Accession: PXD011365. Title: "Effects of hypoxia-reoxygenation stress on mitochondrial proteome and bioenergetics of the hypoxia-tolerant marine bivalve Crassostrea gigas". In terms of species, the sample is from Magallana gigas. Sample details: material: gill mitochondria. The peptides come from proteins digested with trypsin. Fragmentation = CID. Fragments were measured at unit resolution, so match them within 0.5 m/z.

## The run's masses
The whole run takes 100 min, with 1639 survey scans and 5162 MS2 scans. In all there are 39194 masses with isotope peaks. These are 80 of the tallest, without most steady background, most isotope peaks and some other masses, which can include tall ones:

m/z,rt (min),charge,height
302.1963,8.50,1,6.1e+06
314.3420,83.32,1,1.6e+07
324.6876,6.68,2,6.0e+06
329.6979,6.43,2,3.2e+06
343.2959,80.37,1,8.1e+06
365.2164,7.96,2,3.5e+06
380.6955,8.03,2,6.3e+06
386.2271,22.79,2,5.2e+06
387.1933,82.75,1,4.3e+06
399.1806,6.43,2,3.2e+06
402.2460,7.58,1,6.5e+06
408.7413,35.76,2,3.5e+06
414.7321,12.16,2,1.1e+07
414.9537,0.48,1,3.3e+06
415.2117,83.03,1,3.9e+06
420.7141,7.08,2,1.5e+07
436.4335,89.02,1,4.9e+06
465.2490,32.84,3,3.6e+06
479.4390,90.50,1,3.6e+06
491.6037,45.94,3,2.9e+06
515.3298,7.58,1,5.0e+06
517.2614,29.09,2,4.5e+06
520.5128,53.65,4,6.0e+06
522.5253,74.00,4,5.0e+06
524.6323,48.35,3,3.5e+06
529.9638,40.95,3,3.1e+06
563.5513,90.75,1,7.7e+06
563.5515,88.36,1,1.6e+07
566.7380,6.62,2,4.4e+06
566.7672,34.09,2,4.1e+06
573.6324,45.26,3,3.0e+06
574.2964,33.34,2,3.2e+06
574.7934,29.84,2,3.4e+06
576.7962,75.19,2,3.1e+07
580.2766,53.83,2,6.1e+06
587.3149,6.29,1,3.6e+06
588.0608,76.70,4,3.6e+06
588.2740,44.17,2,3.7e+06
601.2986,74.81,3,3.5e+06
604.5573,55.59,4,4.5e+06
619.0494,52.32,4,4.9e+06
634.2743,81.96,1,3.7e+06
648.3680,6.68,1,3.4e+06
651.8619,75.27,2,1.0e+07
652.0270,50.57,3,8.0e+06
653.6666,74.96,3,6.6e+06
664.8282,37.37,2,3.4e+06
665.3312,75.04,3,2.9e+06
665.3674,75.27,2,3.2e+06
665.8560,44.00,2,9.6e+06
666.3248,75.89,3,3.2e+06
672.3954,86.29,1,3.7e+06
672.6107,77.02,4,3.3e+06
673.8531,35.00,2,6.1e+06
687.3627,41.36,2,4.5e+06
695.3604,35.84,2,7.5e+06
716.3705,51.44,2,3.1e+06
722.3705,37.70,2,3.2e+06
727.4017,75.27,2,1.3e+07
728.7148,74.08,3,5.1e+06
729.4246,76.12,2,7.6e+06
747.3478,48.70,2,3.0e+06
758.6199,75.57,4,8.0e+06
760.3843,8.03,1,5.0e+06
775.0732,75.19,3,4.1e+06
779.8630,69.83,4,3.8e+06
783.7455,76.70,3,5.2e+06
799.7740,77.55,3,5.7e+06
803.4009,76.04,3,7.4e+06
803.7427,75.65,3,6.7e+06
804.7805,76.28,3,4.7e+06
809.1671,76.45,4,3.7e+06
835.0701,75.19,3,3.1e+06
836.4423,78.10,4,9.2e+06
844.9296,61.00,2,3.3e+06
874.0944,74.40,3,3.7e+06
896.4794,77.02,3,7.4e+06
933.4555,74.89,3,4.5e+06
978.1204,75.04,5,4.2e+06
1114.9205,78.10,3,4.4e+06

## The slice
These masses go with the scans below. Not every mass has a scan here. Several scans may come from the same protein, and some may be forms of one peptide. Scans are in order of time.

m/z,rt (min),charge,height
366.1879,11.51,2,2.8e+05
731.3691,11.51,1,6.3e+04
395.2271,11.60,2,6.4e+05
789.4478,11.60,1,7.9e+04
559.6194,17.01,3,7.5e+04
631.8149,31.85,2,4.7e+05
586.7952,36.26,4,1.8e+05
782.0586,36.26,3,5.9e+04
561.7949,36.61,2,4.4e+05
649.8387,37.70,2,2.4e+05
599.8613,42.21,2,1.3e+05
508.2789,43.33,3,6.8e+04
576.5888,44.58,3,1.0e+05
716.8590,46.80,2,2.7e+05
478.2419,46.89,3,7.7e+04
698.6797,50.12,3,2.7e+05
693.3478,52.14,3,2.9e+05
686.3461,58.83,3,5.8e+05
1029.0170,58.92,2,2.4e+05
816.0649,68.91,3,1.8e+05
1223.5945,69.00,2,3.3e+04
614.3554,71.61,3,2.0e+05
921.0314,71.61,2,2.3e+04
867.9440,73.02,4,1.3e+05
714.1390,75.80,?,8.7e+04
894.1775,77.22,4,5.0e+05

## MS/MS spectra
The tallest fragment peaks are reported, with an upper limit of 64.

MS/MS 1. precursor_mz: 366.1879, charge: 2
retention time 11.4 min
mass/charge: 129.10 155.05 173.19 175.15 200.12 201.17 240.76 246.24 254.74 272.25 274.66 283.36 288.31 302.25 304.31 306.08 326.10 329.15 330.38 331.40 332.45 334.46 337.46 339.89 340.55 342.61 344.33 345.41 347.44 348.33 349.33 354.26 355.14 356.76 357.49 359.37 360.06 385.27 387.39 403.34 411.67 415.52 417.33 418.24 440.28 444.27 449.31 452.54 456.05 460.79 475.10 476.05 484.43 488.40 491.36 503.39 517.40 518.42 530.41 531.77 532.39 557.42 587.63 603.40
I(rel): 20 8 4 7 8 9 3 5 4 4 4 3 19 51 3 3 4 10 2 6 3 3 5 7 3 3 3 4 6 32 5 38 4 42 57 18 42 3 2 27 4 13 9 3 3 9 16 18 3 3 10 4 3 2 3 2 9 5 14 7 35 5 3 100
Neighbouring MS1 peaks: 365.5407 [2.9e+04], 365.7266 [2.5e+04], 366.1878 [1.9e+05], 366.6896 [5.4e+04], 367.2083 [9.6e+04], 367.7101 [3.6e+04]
Marked peaks: 175.15 [y1 +R], 288.31 [y2 +L], 403.34 [y3 +D], 532.39 [y4 +E], 603.40 [y5 +A], 302.25 [y5^2], 129.10 [b2 +GA], 200.12 [b3 +A], 329.15 [b4 +E], 444.27 [b5 +D], 557.42 [b6 +L], 385.27 [y3-18], 357.49 [parent-18^2]
Candidate sequences:
1. GAAEDLR	probable, 90%

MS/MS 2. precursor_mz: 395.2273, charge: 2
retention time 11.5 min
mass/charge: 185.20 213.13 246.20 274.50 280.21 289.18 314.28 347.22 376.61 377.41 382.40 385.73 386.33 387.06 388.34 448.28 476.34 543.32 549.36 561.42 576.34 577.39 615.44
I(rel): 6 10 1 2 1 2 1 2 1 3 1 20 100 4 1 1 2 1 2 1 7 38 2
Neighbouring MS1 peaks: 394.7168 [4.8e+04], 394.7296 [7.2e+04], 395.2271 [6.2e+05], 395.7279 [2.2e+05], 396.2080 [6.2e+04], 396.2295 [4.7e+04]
Marked peaks: 476.34 [y4], 577.39 [y5 +T], 213.13 [b2 +VL], 615.44 [b6], 185.20 [a2], 386.33 [parent-18^2], 387.06 [parent-17^2]
Candidate sequences:
1. VLTEATR	probable, 95%

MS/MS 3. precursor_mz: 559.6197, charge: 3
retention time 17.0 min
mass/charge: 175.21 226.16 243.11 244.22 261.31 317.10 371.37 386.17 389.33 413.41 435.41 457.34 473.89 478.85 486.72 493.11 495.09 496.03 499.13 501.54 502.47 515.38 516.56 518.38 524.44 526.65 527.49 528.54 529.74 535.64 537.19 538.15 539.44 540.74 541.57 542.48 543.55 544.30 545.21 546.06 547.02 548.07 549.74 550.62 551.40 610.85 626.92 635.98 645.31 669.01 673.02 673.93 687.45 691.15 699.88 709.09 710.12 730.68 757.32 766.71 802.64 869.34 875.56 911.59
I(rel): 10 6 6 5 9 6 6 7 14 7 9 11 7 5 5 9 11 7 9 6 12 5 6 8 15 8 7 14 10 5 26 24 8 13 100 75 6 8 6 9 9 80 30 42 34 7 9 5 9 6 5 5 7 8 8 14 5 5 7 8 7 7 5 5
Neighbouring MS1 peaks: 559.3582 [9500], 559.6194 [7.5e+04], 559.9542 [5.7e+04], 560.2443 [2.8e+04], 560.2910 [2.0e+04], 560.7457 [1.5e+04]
Marked peaks: 261.31 [y2 +NK], 389.33 [y3 +Q], 502.47 [y4 +L], 687.45 [y6 +QG], 802.64 [y7 +D], 610.85 [y11^2], 457.34 [b5], 544.30 [b6 +S], 875.56 [b9 +TTE], 709.09 [b14^2], 371.37 [y3-18], 541.57 [y5-18], 645.31 [b13^2 or b7]
Candidate sequences:
1. AKSVASTTEDQGLQNK	confident, 99%

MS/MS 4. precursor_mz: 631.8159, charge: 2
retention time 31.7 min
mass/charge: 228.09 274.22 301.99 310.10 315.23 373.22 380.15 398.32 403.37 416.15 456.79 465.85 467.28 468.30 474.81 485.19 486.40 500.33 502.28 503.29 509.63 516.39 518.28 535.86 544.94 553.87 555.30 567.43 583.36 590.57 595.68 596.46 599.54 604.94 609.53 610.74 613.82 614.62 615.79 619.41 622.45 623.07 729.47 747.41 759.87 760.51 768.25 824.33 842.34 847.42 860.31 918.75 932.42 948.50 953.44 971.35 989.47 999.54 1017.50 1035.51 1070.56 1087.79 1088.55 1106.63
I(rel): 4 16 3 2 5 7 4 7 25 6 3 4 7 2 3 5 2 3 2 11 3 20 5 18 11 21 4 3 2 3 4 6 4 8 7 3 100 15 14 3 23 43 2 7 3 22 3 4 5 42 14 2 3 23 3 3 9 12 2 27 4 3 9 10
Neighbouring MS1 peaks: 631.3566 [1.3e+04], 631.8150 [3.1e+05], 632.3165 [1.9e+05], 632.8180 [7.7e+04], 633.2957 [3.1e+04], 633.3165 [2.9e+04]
Marked peaks: 274.22 [y2 +VR], 403.37 [y3 +E], 516.39 [y4 +I], 760.51 [y6 +ED], 847.42 [y7 +S], 948.50 [y8 +T], 474.81 [y8^2], 1035.51 [y9 +S], 518.28 [y9^2], 1106.63 [y10 +A], 553.87 [y10^2], 228.09 [b3 +GVA], 315.23 [b4 +S], 503.29 [b6 +TS], 747.41 [b8 +ED], 860.31 [b9 +I], 989.47 [b10 +E], 1088.55 [b11 +V], 1017.50 [y9-18], 544.94 [y10-18^2], 398.32 [b5-18], 485.19 [b6-18], 842.34 [b9-18], 1070.56 [b11-18], 623.07 [parent-18^2]
Candidate sequences:
1. GVASTSEDIEVR	confident, 99%

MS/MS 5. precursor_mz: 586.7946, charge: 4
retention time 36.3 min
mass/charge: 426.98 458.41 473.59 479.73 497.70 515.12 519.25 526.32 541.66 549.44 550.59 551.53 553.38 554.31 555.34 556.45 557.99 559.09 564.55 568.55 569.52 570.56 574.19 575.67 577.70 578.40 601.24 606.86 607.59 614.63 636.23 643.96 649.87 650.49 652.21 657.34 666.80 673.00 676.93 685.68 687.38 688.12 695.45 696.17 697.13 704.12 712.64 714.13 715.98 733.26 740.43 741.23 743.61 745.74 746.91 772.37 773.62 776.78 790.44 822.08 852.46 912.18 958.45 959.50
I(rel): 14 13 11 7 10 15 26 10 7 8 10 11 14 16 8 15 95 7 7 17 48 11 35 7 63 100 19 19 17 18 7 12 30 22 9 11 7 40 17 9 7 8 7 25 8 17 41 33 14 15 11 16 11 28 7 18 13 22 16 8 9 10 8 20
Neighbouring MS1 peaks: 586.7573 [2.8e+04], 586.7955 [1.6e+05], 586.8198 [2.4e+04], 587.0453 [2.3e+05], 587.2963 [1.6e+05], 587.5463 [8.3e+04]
Marked peaks: 733.26 [y7], 557.99 [y11^2], 614.63 [y12^2 +L], 649.87 [y13^2 +A], 685.68 [y14^2 +A], 714.13 [y15^2 +G], 673.00 [y20^3], 601.24 [y18^3 or y6-18], 772.37 [y8-18 or b7-18], 790.44 [y8 or b7]
Candidate sequences:
1. QAESQMDKGAALPNLGNDAASKK	confident, 99%

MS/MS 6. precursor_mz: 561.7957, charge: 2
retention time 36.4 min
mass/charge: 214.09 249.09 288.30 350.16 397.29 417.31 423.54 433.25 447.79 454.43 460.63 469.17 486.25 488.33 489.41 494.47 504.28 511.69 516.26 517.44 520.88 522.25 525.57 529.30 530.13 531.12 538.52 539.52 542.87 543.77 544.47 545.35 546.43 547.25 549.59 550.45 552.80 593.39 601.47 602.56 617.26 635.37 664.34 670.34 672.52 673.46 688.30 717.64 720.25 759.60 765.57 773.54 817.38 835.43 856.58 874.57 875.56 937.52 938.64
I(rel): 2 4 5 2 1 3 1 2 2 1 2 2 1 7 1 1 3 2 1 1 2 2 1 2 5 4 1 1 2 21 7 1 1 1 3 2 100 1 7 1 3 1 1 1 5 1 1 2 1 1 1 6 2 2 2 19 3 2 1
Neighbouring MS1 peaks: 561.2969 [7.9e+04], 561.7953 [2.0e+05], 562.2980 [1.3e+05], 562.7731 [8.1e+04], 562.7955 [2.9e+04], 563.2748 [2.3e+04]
Marked peaks: 288.30 [y2 +LR], 417.31 [y3 +E], 488.33 [y4 +A], 601.47 [y5 +L], 672.52 [y6 +A], 773.54 [y7 +T], 874.57 [y8 +T], 249.09 [b2 +TM(+15.99)], 350.16 [b3 +T], 522.25 [b5 +TA], 856.58 [y8-18], 504.28 [b5-18], 617.26 [b6-18], 552.80 [parent-18^2], 489.41 [y4 M+1], 602.56 [y5 M+1], 673.46 [y6 M+1], 875.56 [y8 M+1]
Candidate sequences:
1. TM(+15.99)TTALAELR	confident, 99%

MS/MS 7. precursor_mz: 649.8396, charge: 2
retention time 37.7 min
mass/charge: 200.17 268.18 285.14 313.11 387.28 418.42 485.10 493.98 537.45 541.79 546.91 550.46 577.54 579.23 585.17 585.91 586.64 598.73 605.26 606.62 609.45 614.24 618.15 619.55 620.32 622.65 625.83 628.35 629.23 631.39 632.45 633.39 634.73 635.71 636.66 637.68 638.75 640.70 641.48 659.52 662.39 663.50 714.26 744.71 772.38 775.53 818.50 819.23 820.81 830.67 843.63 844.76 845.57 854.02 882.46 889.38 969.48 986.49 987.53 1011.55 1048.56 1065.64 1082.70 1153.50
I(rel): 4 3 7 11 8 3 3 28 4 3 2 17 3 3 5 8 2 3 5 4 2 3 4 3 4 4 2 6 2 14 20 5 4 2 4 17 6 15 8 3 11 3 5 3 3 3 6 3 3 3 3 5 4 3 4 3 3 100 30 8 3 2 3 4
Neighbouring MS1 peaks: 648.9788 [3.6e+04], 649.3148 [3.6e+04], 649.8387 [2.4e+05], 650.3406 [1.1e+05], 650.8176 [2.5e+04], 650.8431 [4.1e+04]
Marked peaks: 605.26 [y6], 662.39 [y7 +G], 775.53 [y8 +L], 889.38 [y9 +N], 986.49 [y10 +P], 493.98 [y10^2], 550.46 [y11^2 +L], 585.91 [y12^2 +A], 200.17 [b3 +GAA], 313.11 [b4 +L], 1065.64 [b12], 969.48 [y10-17], 1153.50 [y12-17], 620.32 [b7-17], 1048.56 [b12-17], 285.14 [a4], 640.70 [parent-18^2], 663.50 [y7 M+1], 987.53 [y10 M+1]
Candidate sequences:
1. GAALPNLGNDAASK	confident, 99%

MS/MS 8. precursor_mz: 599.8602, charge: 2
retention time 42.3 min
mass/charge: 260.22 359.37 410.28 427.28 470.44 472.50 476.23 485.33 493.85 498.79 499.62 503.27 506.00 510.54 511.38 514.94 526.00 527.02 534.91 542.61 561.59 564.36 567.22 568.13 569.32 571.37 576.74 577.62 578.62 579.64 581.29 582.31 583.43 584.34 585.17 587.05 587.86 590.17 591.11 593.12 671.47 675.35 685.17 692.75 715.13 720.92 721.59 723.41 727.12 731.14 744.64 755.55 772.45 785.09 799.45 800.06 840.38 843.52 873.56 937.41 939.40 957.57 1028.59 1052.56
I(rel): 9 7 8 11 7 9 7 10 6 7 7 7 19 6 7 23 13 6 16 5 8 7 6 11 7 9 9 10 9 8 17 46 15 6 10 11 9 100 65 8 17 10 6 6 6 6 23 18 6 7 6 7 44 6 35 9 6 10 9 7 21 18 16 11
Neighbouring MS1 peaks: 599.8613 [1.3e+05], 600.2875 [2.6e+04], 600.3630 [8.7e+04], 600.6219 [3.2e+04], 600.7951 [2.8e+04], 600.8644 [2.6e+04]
Marked peaks: 260.22 [y2 +LK], 359.37 [y3 +V], 671.47 [y6 +AQL], 772.45 [y7 +T], 843.52 [y8 +A], 957.57 [y9 +N], 1028.59 [y10 +A], 514.94 [y10^2], 564.36 [y11^2 +V], 427.28 [b5], 840.38 [b9], 1052.56 [b11 +VL], 755.55 [y7-17], 410.28 [b5-17], 511.38 [b6-17], 581.29 [b7-18], 582.31 [y5-18 or b7-17]
Candidate sequences:
1. AVANATAQLVLK	confident, 99%

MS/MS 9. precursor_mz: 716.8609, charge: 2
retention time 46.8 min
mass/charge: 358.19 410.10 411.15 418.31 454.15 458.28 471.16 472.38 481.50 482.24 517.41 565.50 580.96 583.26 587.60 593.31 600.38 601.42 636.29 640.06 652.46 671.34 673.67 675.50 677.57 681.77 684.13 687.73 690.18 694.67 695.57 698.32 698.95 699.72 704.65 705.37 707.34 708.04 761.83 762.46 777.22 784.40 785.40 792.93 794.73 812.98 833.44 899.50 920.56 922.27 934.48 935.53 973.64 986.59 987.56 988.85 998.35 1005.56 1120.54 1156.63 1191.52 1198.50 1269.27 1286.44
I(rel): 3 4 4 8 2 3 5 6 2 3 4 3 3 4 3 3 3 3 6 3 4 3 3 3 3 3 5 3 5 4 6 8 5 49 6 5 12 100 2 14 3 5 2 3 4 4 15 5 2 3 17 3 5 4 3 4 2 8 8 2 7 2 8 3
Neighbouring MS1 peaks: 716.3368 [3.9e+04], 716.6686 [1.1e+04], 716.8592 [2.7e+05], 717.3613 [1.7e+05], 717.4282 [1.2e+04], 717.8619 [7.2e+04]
Marked peaks: 418.31 [y4], 517.41 [y5 +V], 762.46 [y7 +NM], 833.44 [y8 +A], 934.48 [y9 +T], 1005.56 [y10 +A], 1120.54 [y11 +D], 1191.52 [y12 +A], 600.38 [b6], 671.34 [b7 +A], 785.40 [b8 +N], 411.15 [b4-17], 482.24 [b5-17], 583.26 [b6-17], 899.50 [b9-17], 1198.50 [b12-17], 708.04 [parent-18^2], 935.53 [y9 M+1]
Candidate sequences:
1. QLADATANMVEAAK	confident, 99%

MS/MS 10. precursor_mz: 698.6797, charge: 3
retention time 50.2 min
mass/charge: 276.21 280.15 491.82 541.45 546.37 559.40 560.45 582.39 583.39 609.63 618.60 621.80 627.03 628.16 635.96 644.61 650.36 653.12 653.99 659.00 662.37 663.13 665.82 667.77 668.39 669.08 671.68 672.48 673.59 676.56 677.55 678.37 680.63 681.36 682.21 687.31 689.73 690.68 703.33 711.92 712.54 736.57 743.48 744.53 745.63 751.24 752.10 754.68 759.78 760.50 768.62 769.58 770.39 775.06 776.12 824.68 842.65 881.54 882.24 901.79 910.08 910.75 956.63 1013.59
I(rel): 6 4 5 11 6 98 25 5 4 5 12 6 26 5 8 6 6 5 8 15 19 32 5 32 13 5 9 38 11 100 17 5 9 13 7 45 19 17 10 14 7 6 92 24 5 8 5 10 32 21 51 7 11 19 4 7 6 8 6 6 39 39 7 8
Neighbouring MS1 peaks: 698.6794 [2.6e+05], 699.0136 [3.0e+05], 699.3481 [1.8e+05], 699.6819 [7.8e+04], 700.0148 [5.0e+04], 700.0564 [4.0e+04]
Marked peaks: 559.40 [y5], 672.48 [y6 +L], 743.48 [y7 +A], 842.65 [y8 +V], 956.63 [y9 +N], 1013.59 [y10 +G], 663.13 [y13^2 +PDV], 775.06 [y15^2 +SH], 881.54 [y17^2 +NV], 910.08 [y18^2 +G], 276.21 [b2 +M(+15.99)Q], 546.37 [b5 +GNV], 770.39 [b7 +SH], 491.82 [b9^2 +PD], 627.03 [b12^2 +VGN], 676.56 [b13^2 +V], 711.92 [b14^2 +A], 768.62 [b15^2 +L], 653.99 [y13-18^2], 541.45 [b10^2 or y5-18], 560.45 [y5 M+1], 673.59 [y6 M+1], 744.53 [y7 M+1]
Candidate sequences:
1. M(+15.99)QGNVSHPDVGNVALPGVMR	confident, 99%

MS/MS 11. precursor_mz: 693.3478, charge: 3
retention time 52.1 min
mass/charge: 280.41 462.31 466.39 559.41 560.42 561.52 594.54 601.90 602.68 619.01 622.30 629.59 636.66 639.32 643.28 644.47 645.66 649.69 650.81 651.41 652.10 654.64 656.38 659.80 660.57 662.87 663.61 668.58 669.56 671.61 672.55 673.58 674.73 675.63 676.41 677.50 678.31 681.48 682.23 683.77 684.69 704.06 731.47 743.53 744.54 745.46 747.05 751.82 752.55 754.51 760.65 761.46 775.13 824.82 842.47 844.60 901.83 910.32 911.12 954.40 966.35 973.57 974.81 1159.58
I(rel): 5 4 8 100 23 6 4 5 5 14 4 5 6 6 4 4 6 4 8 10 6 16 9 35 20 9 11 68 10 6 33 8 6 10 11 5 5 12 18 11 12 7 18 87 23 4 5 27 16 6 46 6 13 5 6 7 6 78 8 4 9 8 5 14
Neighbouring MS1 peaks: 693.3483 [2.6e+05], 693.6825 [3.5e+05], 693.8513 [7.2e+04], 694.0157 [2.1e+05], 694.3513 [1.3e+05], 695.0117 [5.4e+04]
Against scan 10, the neutral mass is about 16.00 Da lighter. The peaks in common include scan 10's y5, y6, y7, y8, y13^2, y15^2 and y18^2. Moved by the same mass, divided by the ion's charge: scan 10's b7 to 754.51, b12^2 to 619.01, b13^2 to 668.58, b14^2 to 704.06, b15^2 to 760.65.
Marked peaks: 462.31 [y4], 559.41 [y5 +P], 280.41 [y5^2], 672.55 [y6 +L], 743.53 [y7 +A], 842.47 [y8 +V], 662.87 [y13^2], 731.47 [y14^2 +H], 775.13 [y15^2 +S], 910.32 [y18^2 +GNV], 754.51 [b7], 966.35 [b9 +PD], 619.01 [b12^2 +VGN], 668.58 [b13^2 +V], 704.06 [b14^2 +A], 760.65 [b15^2 +L], 560.42 [y5 M+1], 673.58 [y6 M+1], 744.54 [y7 M+1]
Candidate sequences:
1. MQGNVSHPDVGNVALPGVMR	confident, 99%

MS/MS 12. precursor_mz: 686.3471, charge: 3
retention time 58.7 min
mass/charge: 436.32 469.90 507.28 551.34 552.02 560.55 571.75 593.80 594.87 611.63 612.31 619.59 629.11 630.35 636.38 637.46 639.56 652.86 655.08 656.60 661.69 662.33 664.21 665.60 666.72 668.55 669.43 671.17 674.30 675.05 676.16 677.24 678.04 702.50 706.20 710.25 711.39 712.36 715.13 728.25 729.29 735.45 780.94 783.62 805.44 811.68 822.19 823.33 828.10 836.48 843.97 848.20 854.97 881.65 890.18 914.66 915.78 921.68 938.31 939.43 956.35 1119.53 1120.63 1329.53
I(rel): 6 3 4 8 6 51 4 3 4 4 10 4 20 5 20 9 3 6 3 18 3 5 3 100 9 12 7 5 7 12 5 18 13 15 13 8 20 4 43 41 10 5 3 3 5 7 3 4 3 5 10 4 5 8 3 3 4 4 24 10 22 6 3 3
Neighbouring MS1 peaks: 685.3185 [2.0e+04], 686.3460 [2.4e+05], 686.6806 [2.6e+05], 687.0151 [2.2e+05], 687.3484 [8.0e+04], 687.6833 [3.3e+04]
Marked peaks: 507.28 [y5], 636.38 [y6 +E], 735.45 [y7 +V], 836.48 [y8 +T], 1119.53 [y11 +PGE], 560.55 [y11^2], 1329.53 [y13 +PL], 665.60 [y13^2], 715.13 [y14^2 +V], 629.11 [b7], 728.25 [b8 +V], 938.31 [b10 +PL], 661.69 [b14^2], 711.39 [b15^2 +V], 854.97 [b18^2 +EAS], 956.35 [b20^2 +AM], 710.25 [b8-18], 702.50 [b15-18^2], 881.65 [b19-18^2], 706.20 [y14-17^2 or y14-18^2], 637.46 [y6 M+1], 729.29 [b8 M+1], 939.43 [b10 M+1], 1120.63 [y11 M+1]
Candidate sequences:
1. AADSGNLVPLPGETVEASAMK	probable, 90%

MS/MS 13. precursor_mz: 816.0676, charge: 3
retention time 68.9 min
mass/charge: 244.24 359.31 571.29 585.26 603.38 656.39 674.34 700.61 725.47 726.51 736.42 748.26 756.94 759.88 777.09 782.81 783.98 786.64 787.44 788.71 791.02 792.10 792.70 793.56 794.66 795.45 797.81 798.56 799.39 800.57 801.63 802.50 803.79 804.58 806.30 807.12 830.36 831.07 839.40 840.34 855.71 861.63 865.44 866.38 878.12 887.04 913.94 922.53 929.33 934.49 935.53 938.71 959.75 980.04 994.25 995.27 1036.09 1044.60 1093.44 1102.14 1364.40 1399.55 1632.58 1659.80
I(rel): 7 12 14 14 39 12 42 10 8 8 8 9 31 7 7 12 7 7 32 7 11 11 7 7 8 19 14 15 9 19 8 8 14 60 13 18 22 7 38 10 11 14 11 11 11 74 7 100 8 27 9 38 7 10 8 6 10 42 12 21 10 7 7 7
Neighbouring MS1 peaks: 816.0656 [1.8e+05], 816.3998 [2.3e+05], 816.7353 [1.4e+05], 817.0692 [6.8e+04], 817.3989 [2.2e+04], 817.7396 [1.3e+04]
Marked peaks: 244.24 [y2 +PK], 359.31 [y3 +D], 603.38 [y5 +DE], 674.34 [y6 +A], 787.44 [y7 +L], 934.49 [y8 +F], 804.58 [y14^2], 861.63 [y15^2 +N], 938.71 [y17^2 +PG], 571.29 [b5], 725.47 [b7 +PG], 839.40 [b8 +N], 1399.55 [b13], 700.61 [b13^2], 756.94 [b14^2 +L], 1659.80 [b15 +F], 830.36 [b15^2], 887.04 [b16^2 +L], 922.53 [b17^2 +A], 980.04 [b18^2 +D], 1044.60 [b19^2 +E], 585.26 [y5-18], 656.39 [y6-18], 795.45 [y14-18^2], 878.12 [b16-18^2], 840.34 [b8 M+1], 935.53 [y8 M+1]
Candidate sequences:
1. IIETNPGNPQDYGLFLADEDPK	confident, 99%

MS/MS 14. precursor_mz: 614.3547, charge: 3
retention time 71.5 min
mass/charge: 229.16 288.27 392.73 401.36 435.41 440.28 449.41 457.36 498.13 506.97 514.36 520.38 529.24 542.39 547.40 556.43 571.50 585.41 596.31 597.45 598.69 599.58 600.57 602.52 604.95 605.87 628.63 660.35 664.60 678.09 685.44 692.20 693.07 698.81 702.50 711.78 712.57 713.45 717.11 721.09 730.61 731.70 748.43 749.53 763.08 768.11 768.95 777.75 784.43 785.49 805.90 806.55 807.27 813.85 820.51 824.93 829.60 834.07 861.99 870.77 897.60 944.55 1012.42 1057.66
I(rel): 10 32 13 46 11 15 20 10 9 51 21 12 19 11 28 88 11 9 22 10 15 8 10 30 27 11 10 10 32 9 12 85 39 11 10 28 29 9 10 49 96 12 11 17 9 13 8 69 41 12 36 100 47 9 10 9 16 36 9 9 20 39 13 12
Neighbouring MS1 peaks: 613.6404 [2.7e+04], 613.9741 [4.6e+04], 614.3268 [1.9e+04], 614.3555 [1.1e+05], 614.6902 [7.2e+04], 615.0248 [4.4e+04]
Marked peaks: 288.27 [y2 +LR], 401.36 [y3 +L], 514.36 [y4 +L], 730.61 [y6 +DT], 829.60 [y7 +V], 944.55 [y8 +D], 1057.66 [y9 +L], 529.24 [y9^2], 870.77 [y15^2], 685.44 [b6], 784.43 [b7 +V], 392.73 [b7^2], 897.60 [b8 +L], 449.41 [b8^2], 1012.42 [b9 +D], 506.97 [b9^2], 556.43 [b10^2 +V], 664.60 [b12^2 +DT], 721.09 [b13^2 +L], 777.75 [b14^2 +L], 834.07 [b15^2 +L], 731.70 [y6 M+1], 785.49 [b7 M+1]
Candidate sequences:
1. TLREQGVLDVDTLLLR	confident, 99%

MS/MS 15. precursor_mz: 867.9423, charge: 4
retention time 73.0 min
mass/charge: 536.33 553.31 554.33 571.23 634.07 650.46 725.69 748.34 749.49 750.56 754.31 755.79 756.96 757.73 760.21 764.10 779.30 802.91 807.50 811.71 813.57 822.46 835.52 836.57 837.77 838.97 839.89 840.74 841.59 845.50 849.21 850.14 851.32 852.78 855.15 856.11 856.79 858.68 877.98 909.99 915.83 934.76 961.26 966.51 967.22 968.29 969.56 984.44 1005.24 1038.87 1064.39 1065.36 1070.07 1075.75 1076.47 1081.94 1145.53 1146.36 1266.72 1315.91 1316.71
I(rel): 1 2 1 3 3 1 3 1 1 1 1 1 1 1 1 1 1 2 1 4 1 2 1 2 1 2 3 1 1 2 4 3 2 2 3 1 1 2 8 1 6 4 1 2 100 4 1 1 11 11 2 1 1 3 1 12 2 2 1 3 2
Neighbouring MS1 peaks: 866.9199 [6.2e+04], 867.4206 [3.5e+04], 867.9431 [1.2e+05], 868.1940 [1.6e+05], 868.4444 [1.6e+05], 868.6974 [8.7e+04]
Marked peaks: 634.07 [y11^2], 849.21 [y15^2], 1315.91 [y23^2], 1005.24 [y27^3], 1038.87 [y28^3 +T], 1081.94 [y29^3 +E], 839.89 [y15-18^2], 877.98 [b16-18^2], 967.22 [y26^3 or b26^3]
Candidate sequences:
1. IIETNPGNPQDYGLFLADEDPKKGVWLEPGR	confident, 99%

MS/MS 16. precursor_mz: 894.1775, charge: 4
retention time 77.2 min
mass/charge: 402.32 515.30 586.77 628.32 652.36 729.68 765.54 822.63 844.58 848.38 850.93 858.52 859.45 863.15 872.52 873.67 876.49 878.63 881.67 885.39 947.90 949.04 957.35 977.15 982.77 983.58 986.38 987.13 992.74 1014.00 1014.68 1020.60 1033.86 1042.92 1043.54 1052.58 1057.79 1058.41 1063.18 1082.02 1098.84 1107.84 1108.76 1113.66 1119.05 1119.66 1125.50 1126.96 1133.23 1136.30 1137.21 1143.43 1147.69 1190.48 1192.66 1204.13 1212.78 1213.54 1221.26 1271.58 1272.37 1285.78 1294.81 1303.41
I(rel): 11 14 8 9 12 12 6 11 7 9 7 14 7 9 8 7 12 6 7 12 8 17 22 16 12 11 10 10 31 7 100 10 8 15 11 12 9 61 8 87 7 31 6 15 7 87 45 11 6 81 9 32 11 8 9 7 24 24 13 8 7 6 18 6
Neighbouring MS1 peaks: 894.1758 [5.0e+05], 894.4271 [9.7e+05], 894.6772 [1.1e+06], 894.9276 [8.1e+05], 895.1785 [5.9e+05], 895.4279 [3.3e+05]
Marked peaks: 402.32 [y4], 515.30 [y5 +L], 628.32 [y6 +L], 729.68 [y7 +T], 858.52 [y8 +E], 986.38 [y9 +Q], 957.35 [y16^2], 992.74 [y17^2 +A], 1042.92 [y18^2 +T], 1107.84 [y19^2 +E], 1136.30 [y20^2 +G], 1192.66 [y21^2 +I], 1221.26 [y22^2 +G], 1271.58 [y23^2 +T], 848.38 [y23^3], 1125.50 [y31^3], 1190.48 [b12], 1147.69 [b22^2], 1294.81 [b24^2 +MY], 822.63 [b17-18^2], 1204.13 [b23-18^2], 859.45 [y8 M+1]
Candidate sequences:
1. TVGEASQEVMTGIGETADDMDRMYQETLLALAK	confident, 99%

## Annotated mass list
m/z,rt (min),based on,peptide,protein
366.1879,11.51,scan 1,GAAEDLR,Talin-1 (A0A8W8NQ89)
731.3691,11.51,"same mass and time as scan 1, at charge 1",GAAEDLR,Talin-1 (A0A8W8NQ89)
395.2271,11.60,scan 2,VLTEATR,Talin-1 (A0A8W8NQ89)
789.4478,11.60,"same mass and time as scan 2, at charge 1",VLTEATR,Talin-1 (A0A8W8NQ89)
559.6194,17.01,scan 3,AKSVASTTEDQGLQNK,Talin-1 (A0A8W8NQ89)
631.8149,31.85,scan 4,GVASTSEDIEVR,Talin-1 (A0A8W8NQ89)
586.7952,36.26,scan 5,QAESQMDKGAALPNLGNDAASKK,Talin-1 (A0A8W8NQ89)
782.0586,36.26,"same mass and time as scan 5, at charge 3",QAESQMDKGAALPNLGNDAASKK,Talin-1 (A0A8W8NQ89)
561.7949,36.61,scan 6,TM(+15.99)TTALAELR,Talin-1 (A0A8W8NQ89)
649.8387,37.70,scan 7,GAALPNLGNDAASK,Talin-1 (A0A8W8NQ89)
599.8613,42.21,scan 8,AVANATAQLVLK,Talin-1 (A0A8W8NQ89)
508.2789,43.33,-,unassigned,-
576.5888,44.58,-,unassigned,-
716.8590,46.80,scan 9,QLADATANMVEAAK,Talin-1 (A0A8W8NQ89)
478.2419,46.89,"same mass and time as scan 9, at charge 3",QLADATANMVEAAK,Talin-1 (A0A8W8NQ89)
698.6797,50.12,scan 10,M(+15.99)QGNVSHPDVGNVALPGVMR,Talin-1 (A0A8W8NQ89)
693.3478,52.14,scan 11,MQGNVSHPDVGNVALPGVMR,Talin-1 (A0A8W8NQ89)
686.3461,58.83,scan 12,AADSGNLVPLPGETVEASAMK,Talin-1 (A0A8W8NQ89)
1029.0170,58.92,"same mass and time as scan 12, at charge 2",AADSGNLVPLPGETVEASAMK,Talin-1 (A0A8W8NQ89)
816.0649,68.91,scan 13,IIETNPGNPQDYGLFLADEDPK,Talin-1 (A0A8W8NQ89)
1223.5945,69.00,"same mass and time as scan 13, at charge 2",IIETNPGNPQDYGLFLADEDPK,Talin-1 (A0A8W8NQ89)
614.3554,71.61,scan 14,TLREQGVLDVDTLLLR,Talin-1 (A0A8W8NQ89)
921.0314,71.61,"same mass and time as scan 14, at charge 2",TLREQGVLDVDTLLLR,Talin-1 (A0A8W8NQ89)
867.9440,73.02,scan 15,IIETNPGNPQDYGLFLADEDPKKGVWLEPGR,Talin-1 (A0A8W8NQ89)
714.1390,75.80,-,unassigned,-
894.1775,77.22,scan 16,TVGEASQEVMTGIGETADDMDRMYQETLLALAK,Talin-1 (A0A8W8NQ89)

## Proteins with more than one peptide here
- Scans 1, 2, 3, 4, 5, 6, 7, 8, 9, 10, 11, 12, 13, 14, 15 and 16: 15 peptides of Talin-1 (A0A8W8NQ89, Magallana gigas). These scans cover residues 38-68, 157-172, 414-433, 496-518, 628-688, 849-862, 879-885, 1012-1021, 1056-1076 and 1116-1134 of its 2537 residues.